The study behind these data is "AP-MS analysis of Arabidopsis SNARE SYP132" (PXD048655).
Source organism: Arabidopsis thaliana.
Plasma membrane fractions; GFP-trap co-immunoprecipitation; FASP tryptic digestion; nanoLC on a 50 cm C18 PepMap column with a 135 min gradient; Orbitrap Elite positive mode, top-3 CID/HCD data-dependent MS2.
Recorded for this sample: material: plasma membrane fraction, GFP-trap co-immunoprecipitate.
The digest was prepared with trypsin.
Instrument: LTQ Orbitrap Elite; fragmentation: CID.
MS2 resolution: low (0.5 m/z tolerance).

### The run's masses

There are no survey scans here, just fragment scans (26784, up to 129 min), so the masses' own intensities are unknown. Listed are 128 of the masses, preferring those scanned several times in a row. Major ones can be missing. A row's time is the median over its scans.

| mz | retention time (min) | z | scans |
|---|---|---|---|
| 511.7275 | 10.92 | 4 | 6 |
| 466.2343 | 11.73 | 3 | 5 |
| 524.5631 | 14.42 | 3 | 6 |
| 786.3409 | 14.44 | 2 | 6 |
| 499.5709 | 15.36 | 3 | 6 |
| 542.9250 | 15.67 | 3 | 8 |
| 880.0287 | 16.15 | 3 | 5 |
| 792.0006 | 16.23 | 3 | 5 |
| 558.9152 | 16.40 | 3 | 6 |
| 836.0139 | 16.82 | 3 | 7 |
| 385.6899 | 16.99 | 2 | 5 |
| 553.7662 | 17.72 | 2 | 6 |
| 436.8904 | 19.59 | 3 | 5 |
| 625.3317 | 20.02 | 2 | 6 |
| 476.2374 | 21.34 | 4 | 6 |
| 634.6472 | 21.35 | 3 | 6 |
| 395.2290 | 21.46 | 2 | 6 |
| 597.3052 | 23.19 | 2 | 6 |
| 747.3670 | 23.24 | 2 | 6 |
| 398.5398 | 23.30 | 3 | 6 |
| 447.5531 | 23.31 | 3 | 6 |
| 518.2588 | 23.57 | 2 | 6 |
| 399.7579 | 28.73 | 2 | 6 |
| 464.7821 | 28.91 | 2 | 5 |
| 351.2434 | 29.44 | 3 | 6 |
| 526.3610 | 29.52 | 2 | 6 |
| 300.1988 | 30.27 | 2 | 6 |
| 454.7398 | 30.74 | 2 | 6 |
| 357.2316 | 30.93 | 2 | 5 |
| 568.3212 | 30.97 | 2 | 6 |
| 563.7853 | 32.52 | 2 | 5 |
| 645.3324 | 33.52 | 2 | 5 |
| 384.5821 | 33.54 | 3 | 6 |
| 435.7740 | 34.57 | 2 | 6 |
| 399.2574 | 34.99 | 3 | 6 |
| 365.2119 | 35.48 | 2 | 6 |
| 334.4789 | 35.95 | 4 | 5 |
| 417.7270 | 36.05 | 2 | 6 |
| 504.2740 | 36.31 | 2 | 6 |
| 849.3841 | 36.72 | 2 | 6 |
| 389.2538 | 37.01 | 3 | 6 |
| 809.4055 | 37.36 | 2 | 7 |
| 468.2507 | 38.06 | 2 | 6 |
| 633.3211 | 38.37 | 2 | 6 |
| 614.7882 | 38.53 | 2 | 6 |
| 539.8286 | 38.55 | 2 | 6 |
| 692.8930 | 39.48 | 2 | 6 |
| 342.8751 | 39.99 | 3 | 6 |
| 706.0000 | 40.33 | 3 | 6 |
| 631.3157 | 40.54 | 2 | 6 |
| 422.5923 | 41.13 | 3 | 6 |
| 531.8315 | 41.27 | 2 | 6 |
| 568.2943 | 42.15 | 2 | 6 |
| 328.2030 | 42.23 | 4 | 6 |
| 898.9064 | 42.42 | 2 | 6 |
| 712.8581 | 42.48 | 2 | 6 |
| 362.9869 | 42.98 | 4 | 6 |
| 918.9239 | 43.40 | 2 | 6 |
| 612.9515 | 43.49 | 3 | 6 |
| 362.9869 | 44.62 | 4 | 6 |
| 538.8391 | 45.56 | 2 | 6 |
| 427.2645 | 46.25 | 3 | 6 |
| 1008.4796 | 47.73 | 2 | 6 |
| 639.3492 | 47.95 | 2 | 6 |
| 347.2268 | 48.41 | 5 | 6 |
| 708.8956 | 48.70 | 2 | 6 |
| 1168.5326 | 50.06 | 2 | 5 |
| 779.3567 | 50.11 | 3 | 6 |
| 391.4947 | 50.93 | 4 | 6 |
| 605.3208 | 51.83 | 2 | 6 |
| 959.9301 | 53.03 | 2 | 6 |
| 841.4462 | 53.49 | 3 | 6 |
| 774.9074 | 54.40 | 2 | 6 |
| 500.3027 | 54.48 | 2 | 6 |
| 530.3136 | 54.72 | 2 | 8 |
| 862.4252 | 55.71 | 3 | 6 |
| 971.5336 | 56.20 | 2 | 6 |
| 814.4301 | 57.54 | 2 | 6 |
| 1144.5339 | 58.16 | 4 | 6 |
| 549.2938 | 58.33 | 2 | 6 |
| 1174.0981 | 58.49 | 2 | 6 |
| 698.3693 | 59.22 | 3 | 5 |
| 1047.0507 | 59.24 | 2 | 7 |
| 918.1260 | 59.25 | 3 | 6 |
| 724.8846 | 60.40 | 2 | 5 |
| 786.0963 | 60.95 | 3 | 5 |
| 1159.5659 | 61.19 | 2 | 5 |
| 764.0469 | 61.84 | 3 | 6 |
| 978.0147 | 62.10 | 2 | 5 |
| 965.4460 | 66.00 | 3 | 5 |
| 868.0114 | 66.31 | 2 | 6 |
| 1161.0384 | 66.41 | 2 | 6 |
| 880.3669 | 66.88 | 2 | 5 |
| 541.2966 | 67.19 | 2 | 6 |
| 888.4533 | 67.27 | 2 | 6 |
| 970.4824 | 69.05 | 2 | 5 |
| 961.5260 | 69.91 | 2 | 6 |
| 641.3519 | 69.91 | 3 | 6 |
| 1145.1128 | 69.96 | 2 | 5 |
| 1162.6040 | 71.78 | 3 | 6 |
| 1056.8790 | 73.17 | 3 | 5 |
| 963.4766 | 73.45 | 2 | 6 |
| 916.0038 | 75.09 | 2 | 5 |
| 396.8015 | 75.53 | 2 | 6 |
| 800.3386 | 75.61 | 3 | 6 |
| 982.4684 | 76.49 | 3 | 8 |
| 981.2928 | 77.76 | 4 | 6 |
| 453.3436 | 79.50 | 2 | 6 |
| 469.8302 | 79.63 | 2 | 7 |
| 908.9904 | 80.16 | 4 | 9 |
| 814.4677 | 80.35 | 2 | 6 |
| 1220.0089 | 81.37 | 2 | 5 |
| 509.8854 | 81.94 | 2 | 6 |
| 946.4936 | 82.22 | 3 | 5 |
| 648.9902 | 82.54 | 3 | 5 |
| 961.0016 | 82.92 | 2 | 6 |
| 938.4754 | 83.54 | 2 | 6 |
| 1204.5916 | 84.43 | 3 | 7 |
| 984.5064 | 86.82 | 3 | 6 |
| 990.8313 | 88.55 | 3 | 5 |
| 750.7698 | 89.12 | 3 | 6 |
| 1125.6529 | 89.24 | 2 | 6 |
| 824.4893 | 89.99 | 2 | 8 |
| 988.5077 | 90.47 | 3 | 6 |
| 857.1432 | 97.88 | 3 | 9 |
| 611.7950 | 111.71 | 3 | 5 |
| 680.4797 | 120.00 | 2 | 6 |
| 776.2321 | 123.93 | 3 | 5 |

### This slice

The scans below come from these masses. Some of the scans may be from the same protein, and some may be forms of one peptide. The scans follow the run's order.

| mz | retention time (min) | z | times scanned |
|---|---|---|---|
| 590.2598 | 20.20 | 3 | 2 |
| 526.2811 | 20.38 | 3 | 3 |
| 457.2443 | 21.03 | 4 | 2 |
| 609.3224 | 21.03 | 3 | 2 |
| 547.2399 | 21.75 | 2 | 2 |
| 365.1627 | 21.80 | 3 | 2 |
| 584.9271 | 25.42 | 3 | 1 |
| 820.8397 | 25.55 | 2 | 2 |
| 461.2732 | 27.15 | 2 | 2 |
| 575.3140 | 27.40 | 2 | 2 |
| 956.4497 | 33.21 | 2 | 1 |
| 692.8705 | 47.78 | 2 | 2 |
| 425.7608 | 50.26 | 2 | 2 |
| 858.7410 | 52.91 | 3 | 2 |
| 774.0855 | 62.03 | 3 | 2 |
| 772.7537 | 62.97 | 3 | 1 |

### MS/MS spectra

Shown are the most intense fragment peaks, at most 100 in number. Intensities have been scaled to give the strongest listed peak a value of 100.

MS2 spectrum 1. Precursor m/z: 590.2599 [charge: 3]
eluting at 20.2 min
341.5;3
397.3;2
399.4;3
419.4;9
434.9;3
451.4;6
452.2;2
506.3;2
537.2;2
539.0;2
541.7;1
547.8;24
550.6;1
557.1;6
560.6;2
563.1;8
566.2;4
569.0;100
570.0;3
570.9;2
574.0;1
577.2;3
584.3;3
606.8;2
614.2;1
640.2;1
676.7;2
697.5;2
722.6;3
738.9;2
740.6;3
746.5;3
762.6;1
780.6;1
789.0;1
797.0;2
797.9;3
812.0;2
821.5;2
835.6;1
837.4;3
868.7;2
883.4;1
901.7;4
Proposed peptide: [Gln->pyro-Glu]-QLREETGAGM[Oxidation]M[Oxidation]DC[Carbamidomethyl]KK - secure, 99%
Labelled peaks: 399.4 b7^2, 434.9 b8^2, 451.4 y7^2, 537.2 b10^2, 566.2 y10^2, 722.6 b6-H2O, 740.6 b6, 812.0 b14^2, 868.7 b8, 901.7 y7

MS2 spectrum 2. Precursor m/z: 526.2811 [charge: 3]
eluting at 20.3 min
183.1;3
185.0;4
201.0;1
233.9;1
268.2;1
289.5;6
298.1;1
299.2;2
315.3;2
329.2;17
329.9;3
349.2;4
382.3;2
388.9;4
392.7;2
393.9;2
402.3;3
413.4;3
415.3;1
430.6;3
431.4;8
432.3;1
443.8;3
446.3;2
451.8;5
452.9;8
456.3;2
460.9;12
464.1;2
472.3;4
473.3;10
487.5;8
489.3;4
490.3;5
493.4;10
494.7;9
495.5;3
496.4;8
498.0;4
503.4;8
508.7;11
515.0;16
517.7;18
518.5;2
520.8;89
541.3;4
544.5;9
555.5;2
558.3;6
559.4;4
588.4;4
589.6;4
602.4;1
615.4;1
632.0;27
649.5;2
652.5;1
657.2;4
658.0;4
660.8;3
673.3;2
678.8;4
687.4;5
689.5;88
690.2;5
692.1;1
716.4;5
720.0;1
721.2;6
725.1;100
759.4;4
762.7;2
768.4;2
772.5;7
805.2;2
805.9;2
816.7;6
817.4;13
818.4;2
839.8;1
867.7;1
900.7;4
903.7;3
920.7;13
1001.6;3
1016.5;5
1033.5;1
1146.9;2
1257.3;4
Proposed peptide: KADSSSTQDILQKR - secure, 99%
Labelled peaks: 315.3 b3, 402.3 b4, 413.4 y3-H2O, 431.4 y3, 432.3 y3 iso1, 460.9 b9^2, 489.3 b5, 508.7 b10-H2O^2 or b10-NH3^2, 517.7 b10^2, 520.8 precursor-H2O^3, 544.5 y4, 558.3 b6-H2O, 588.4 y10^2, 632.0 y11^2, 689.5 y12^2, 725.1 y13^2, 772.5 y6, 900.7 y7, 920.7 b9, 1001.6 y8

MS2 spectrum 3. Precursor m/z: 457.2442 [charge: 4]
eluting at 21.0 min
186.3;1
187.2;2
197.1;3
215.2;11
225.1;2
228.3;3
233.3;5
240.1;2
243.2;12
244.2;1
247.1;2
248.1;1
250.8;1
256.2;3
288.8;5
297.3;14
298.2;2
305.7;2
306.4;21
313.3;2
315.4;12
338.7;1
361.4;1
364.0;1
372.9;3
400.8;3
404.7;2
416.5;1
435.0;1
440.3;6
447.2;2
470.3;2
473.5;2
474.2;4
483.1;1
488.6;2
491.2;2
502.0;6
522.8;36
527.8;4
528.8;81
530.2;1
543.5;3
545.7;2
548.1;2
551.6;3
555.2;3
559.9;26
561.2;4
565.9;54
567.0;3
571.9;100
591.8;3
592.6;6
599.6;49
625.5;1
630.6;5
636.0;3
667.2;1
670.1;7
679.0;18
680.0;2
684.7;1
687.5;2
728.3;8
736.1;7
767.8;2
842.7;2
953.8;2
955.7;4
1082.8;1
Proposed peptide: IELNPEKEEDEKKPK - secure, 99%
Labelled peaks: 215.2 a2, 225.1 b2-H2O, 243.2 b2, 306.4 y5-H2O^2, 315.4 y5^2, 372.9 y6^2, 502.0 y8^2, 528.8 y13^3, 565.9 y9^2, 571.9 y14^3, 599.6 b10^2, 630.6 y10^2, 679.0 y11^2, 736.1 y12^2

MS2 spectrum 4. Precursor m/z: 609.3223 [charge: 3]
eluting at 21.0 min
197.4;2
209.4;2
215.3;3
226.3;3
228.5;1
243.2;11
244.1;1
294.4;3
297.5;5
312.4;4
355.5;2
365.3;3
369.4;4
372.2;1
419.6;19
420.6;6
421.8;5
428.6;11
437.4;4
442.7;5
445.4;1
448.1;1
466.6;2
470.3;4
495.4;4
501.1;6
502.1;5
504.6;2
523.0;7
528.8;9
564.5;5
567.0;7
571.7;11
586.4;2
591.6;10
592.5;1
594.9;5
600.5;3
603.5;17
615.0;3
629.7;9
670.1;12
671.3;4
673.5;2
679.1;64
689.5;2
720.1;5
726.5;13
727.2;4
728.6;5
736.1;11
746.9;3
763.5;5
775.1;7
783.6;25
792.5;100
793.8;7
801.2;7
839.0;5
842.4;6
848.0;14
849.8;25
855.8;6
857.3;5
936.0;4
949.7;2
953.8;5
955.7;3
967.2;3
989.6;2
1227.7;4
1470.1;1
Same neutral mass as scan 3, at another charge and at about the same time. The peaks in common include scan 3's b2, y11^2, y12^2 and y14^3.
Proposed peptide: IELNPEKEEDEKKPK - secure, 99%
Labelled peaks: 215.3 a2, 243.2 b2, 428.6 y7-H2O^2, 437.4 y7^2, 470.3 b4, 571.7 y14^3, 603.5 precursor-H2O^3, 629.7 y5, 670.1 y11-H2O^2, 679.1 y11^2, 726.5 y6-H2O, 736.1 y12^2, 848.0 y14-H2O^2, 857.3 y14^2

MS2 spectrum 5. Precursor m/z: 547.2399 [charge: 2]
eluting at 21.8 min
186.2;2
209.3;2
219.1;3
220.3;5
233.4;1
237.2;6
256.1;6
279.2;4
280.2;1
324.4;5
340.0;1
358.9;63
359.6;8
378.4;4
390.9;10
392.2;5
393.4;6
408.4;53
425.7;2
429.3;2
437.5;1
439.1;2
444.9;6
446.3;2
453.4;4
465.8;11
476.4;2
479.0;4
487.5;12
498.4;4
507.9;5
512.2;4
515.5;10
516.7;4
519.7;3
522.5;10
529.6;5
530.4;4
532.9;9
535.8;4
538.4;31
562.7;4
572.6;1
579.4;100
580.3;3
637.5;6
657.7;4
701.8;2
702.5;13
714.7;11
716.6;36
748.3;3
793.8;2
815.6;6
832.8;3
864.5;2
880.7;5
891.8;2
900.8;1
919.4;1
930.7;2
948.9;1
Proposed peptide: YDVHGEMSR - secure, 99%
Labelled peaks: 279.2 b2, 358.9 y6^2, 378.4 b3, 393.4 y3, 408.4 y7^2, 465.8 y8^2, 487.5 a4, 515.5 b4, 516.7 b4 iso1, 522.5 y4, 538.4 precursor-H2O^2, 579.4 y5, 580.3 y5 iso1, 716.6 y6, 815.6 y7

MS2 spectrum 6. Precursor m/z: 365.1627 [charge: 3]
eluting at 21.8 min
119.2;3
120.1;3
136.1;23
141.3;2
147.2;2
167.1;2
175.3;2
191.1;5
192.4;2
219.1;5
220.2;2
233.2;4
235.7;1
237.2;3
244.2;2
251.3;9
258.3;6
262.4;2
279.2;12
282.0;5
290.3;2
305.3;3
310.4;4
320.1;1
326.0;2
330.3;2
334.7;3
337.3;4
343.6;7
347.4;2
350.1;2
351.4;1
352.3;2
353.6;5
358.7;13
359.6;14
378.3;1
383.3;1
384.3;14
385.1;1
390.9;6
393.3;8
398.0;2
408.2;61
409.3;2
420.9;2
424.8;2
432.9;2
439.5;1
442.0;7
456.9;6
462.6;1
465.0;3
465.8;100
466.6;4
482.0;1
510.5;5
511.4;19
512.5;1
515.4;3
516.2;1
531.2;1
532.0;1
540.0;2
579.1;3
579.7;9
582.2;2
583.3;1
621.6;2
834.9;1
Same neutral mass as scan 5, in a different charge state and at about the same time. Shared peaks include scan 5's b2, b4, y3, y6^2, y7^2 and y8^2.
Proposed peptide: YDVHGEMSR - secure, 99%
Labelled peaks: 136.1 imm(Y), 175.3 y1, 244.2 y2-H2O, 251.3 a2, 258.3 b4^2, 279.2 b2, 358.7 y6^2, 359.6 precursor-H2O^3, 393.3 y3, 408.2 y7^2, 465.8 y8^2, 515.4 b4, 516.2 b4 iso1

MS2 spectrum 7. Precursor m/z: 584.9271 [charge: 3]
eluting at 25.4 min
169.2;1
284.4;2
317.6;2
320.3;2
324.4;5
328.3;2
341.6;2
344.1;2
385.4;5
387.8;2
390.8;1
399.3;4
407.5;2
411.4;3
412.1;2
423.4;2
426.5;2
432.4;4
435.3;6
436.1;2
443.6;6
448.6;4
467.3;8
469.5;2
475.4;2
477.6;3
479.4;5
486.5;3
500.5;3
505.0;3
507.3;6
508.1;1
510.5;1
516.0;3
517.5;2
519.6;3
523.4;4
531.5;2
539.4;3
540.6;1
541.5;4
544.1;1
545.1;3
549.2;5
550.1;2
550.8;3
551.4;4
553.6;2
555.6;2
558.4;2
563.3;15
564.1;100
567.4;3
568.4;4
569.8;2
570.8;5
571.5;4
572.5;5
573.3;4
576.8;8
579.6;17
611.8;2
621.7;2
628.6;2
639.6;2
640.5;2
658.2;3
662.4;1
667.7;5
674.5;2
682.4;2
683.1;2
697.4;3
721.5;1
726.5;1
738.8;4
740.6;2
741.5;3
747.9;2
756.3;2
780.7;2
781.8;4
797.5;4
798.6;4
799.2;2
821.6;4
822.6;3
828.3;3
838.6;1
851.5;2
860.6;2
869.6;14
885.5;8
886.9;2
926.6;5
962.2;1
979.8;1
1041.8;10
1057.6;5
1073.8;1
Proposed peptide: [Gln->pyro-Glu]-QLREETGAGMM[Oxidation]DC[Carbamidomethyl]KK - favoured, 80%; or [Gln->pyro-Glu]-QLREETGAGM[Oxidation]MDC[Carbamidomethyl]KK - outside chance, 20%
The doubt is over which residue is modified.
Labelled peaks for the leading candidate: 399.3 b7^2, 435.3 y3, 507.3 y9^2, 697.4 y5, 797.5 b7, 828.3 y6, 885.5 y7

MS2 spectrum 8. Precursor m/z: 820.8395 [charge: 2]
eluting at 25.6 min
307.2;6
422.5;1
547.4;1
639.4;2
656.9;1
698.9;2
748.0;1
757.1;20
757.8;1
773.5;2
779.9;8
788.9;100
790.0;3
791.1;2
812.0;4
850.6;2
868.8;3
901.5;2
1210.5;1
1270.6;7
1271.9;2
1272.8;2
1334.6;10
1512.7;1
Proposed peptide: [Gln->pyro-Glu]-QLREETGAGM[Oxidation]M[Oxidation]DC[Carbamidomethyl]K - probable, 90%
Labelled peaks: 307.2 y2, 639.4 b5, 773.5 y6, 812.0 precursor-H2O^2, 850.6 b8-H2O, 868.8 b8, 901.5 y8, 1334.6 b12

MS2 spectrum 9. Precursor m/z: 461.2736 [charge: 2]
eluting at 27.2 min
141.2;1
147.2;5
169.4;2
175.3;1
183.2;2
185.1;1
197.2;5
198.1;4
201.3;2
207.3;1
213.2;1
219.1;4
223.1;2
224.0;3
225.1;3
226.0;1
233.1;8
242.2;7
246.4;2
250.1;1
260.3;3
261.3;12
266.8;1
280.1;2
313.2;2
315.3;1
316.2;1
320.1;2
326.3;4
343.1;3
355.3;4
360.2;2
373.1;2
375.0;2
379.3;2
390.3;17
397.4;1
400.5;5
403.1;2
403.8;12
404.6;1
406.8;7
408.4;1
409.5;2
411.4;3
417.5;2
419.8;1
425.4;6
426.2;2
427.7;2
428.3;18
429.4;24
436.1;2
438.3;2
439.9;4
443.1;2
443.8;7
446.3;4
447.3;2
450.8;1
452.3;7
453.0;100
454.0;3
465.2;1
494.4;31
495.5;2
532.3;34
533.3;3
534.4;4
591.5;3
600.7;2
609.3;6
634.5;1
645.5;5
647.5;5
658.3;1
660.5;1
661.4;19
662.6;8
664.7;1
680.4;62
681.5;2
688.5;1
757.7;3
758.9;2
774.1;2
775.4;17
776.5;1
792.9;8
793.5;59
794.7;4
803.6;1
Proposed peptide: KLADYAIK - secure, 99%
Labelled peaks: 147.2 y1, 225.1 b2-NH3, 260.3 y2, 411.4 b4-NH3, 428.3 b4, 494.4 y4, 495.5 y4 iso1, 609.3 y5, 645.5 b6-NH3, 680.4 y6, 681.5 y6 iso1, 775.4 b7, 793.5 y7, 794.7 y7 iso1

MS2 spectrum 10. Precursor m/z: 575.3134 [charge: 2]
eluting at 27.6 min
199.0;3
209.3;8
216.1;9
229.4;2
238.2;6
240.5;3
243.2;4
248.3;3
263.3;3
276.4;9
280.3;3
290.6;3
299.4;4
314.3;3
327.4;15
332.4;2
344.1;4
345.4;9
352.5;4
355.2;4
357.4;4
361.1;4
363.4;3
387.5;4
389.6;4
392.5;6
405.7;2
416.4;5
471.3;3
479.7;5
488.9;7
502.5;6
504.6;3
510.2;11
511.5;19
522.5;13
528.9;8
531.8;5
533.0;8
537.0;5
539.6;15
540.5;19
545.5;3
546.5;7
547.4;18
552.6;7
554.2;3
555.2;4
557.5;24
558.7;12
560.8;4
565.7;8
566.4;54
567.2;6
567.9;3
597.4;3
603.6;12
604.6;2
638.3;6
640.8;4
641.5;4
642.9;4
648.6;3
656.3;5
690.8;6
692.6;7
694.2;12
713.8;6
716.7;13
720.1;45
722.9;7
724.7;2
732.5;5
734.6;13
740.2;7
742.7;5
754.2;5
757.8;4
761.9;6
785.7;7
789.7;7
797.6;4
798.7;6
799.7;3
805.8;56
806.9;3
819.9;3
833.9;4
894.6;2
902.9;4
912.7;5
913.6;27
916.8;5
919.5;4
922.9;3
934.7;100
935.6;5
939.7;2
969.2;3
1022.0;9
Proposed peptide: SKEAMTLIEK - secure, 99%
Labelled peaks: 276.4 y2, 327.4 b3-H2O, 345.4 b3, 416.4 b4, 502.5 y4, 547.4 b5, 566.4 precursor-H2O^2, 603.6 y5, 604.6 y5 iso1, 716.7 y6-H2O, 734.6 y6, 805.8 y7, 806.9 y7 iso1, 934.7 y8, 935.6 y8 iso1

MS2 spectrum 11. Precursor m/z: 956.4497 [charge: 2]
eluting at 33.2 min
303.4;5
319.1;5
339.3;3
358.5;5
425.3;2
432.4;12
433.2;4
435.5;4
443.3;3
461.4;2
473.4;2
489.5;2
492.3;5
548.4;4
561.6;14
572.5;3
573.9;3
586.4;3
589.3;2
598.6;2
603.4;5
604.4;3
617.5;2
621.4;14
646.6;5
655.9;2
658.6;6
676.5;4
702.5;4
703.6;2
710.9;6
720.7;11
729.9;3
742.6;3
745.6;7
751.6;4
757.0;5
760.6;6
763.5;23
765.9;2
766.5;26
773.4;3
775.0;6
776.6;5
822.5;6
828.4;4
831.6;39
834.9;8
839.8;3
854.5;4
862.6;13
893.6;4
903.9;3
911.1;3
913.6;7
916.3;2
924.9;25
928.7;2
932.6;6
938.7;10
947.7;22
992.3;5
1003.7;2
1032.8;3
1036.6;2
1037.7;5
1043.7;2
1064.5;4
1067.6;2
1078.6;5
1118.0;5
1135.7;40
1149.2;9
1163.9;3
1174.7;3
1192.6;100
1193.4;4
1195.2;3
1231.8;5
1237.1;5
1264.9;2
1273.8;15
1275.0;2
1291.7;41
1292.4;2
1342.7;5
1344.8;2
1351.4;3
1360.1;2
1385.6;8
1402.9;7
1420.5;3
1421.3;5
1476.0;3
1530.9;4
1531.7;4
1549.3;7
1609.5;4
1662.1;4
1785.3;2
Proposed peptide: SYIQEVGGSEVSDEERK - secure, 99%
Labelled peaks: 303.4 y2, 432.4 y3, 433.2 y3 iso1, 492.3 b4, 561.6 y4, 603.4 b5-H2O, 621.4 b5, 676.5 y5, 702.5 b6-H2O, 720.7 b6, 745.6 y6-H2O, 760.6 b7-NH3, 763.5 y6, 831.6 y15^2, 862.6 y7, 947.7 precursor-H2O^2, 1078.6 y9, 1135.7 y10, 1174.7 y11-H2O, 1192.6 y11, 1193.4 y11 iso1, 1273.8 y12-H2O, 1275.0 y12-H2O iso1, 1291.7 y12, 1530.9 y14-H2O, 1531.7 y14-NH3

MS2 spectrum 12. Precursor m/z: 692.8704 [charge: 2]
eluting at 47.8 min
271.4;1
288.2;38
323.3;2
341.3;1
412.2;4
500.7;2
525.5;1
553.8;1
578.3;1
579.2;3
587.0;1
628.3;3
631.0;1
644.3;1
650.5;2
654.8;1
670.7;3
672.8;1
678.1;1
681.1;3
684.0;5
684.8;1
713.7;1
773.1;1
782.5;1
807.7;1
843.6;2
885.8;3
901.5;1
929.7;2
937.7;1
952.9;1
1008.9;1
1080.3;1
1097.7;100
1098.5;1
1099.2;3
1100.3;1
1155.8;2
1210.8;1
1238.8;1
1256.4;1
Proposed peptide: [Gln->pyro-Glu]-QTQALFGRPDIR - secure, 99%
Labelled peaks: 288.2 y2, 412.2 b4, 500.7 y4, 684.0 precursor-H2O^2, 843.6 y7-NH3, 885.8 b8, 1097.7 b10, 1098.5 b10 iso1, 1155.8 y10-NH3

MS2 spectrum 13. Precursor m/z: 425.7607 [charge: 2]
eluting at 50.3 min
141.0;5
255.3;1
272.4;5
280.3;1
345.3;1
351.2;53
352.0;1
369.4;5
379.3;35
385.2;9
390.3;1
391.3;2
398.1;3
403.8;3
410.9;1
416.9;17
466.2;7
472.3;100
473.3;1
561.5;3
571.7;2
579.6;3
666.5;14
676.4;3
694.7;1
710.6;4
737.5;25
Proposed peptide: ASIPLPPR - probable, 95%
Labelled peaks: 416.9 precursor-H2O^2, 561.5 b6-H2O

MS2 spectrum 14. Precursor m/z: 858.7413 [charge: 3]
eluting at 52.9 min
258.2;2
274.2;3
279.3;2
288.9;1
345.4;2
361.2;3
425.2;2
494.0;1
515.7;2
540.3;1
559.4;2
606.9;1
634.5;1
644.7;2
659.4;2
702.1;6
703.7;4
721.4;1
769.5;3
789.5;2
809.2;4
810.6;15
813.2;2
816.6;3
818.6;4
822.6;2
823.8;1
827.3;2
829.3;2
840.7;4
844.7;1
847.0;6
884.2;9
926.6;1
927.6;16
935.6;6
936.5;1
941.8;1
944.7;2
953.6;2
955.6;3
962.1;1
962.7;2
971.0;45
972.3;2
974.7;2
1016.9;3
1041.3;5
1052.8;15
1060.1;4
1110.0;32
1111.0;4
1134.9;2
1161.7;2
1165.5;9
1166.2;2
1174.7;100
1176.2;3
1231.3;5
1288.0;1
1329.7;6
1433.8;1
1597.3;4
Proposed peptide: ILEDYSSFSVQEVSEEAKEAGEK - probable, 90%
Labelled peaks: 258.2 y2-H2O, 702.1 y19^3, 810.6 y15^2, 884.2 y16^2, 927.6 y17^2, 955.6 b8, 971.0 y18^2, 1052.8 y19^2, 1110.0 y20^2, 1165.5 y21-H2O^2, 1174.7 y21^2, 1231.3 y22^2

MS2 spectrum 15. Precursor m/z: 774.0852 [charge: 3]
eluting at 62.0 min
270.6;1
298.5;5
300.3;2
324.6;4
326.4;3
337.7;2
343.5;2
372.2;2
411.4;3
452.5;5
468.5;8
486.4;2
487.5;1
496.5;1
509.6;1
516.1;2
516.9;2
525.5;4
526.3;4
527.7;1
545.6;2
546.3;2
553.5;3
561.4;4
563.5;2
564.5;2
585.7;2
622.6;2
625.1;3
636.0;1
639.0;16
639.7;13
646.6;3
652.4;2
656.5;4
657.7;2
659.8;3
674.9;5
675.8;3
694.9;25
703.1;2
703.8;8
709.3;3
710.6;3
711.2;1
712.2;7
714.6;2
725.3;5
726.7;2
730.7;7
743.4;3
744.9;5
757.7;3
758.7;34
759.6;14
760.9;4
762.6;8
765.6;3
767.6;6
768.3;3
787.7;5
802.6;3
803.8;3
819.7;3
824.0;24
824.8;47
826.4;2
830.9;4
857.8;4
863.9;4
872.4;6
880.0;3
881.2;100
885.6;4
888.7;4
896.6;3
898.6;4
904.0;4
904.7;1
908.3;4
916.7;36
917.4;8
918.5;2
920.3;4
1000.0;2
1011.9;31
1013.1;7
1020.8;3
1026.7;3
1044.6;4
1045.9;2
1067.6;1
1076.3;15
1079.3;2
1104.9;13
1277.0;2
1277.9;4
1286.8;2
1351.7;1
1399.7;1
Proposed peptide: LGEW[Trp->Kynurenin]ALLEQPYIKDDSVLVK - outside chance, 35%
Labelled peaks: 561.4 b5, 639.0 y11^2, 767.6 y13^2, 824.0 y14^2, 830.9 b14^2, 1044.6 b9

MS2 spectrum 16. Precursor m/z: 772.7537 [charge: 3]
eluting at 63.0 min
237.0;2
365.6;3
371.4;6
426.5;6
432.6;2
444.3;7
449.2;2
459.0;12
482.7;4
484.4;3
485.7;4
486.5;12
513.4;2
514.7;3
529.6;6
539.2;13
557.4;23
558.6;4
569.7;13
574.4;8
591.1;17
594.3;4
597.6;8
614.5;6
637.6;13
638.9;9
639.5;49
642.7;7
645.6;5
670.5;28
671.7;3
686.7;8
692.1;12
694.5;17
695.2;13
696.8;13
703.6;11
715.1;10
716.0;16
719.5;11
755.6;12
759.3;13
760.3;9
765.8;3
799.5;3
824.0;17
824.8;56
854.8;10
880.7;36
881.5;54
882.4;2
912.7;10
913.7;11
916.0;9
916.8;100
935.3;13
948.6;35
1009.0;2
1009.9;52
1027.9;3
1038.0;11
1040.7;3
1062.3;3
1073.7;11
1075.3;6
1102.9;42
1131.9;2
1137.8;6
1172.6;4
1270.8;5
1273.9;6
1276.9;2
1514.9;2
Proposed peptide: LGEWALLEQPYIKDDSVLVK - probable, 90%
Labelled peaks: 426.5 y11^3, 486.5 b4, 557.4 b5, 569.7 b10^2, 638.9 y11^2, 670.5 b6, 755.6 a7, 824.0 y14^2, 880.7 y15^2, 912.7 b8, 916.0 y16^2, 1040.7 b9, 1073.7 y18^2, 1137.8 b10, 1276.9 y11

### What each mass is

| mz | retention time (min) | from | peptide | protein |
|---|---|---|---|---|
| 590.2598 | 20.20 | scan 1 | [Gln->pyro-Glu]-QLREETGAGM[Oxidation]M[Oxidation]DC[Carbamidomethyl]KK | PETs |
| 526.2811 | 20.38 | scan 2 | KADSSSTQDILQKR | hypothetical protein (A0A7G2E0N1) |
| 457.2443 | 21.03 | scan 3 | IELNPEKEEDEKKPK | OVA1 |
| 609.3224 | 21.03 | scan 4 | IELNPEKEEDEKKPK | OVA1 |
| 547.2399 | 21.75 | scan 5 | YDVHGEMSR | IDH1 |
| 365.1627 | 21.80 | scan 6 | YDVHGEMSR | IDH1 |
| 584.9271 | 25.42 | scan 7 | [Gln->pyro-Glu]-QLREETGAGMM[Oxidation]DC[Carbamidomethyl]KK (site uncertain) | PETs |
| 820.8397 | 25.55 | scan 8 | [Gln->pyro-Glu]-QLREETGAGM[Oxidation]M[Oxidation]DC[Carbamidomethyl]K | PETs |
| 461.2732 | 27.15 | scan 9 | KLADYAIK | Selenoprotein O (A0A178U9F5) |
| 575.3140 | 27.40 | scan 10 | SKEAMTLIEK | hypothetical protein (A0A7G2E0N1) |
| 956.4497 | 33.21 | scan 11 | SYIQEVGGSEVSDEERK | Selenoprotein O (A0A178U9F5) |
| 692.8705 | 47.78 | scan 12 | [Gln->pyro-Glu]-QTQALFGRPDIR | hypothetical protein (A0A7G2E0N1) |
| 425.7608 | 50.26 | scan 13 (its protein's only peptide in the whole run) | ASIPLPPR | Uncharacterized protein At2g06860 (Q9ZVE3) (rests on one peptide) |
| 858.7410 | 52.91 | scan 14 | ILEDYSSFSVQEVSEEAKEAGEK | ERD7 |
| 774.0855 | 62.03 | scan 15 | LGEW[Trp->Kynurenin]ALLEQPYIKDDSVLVK (only a guess) | PETs, if the peptide is right |
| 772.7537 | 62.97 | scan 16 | LGEWALLEQPYIKDDSVLVK | PETs |

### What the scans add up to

- Scans 1, 7, 8 and 16: 3 peptides of Polyprotein of EF-Ts, chloroplastic (PETs, Q9SZD6). These scans cover residues 526-539, 764-778 and 906-925 of its 953 residues. Scan 15 may belong here too.
- Scans 2, 10 and 12: 3 peptides of hypothetical protein (AT9943_LOCUS2717, A0A7G2E0N1). These scans cover residues 121-134 and 333-354 of its 406 residues.
- Scans 9 and 11: 2 peptides of Selenoprotein O (AXX17_At5g12450, A0A178U9F5). These scans cover residues 313-320 and 545-561 of its 633 residues.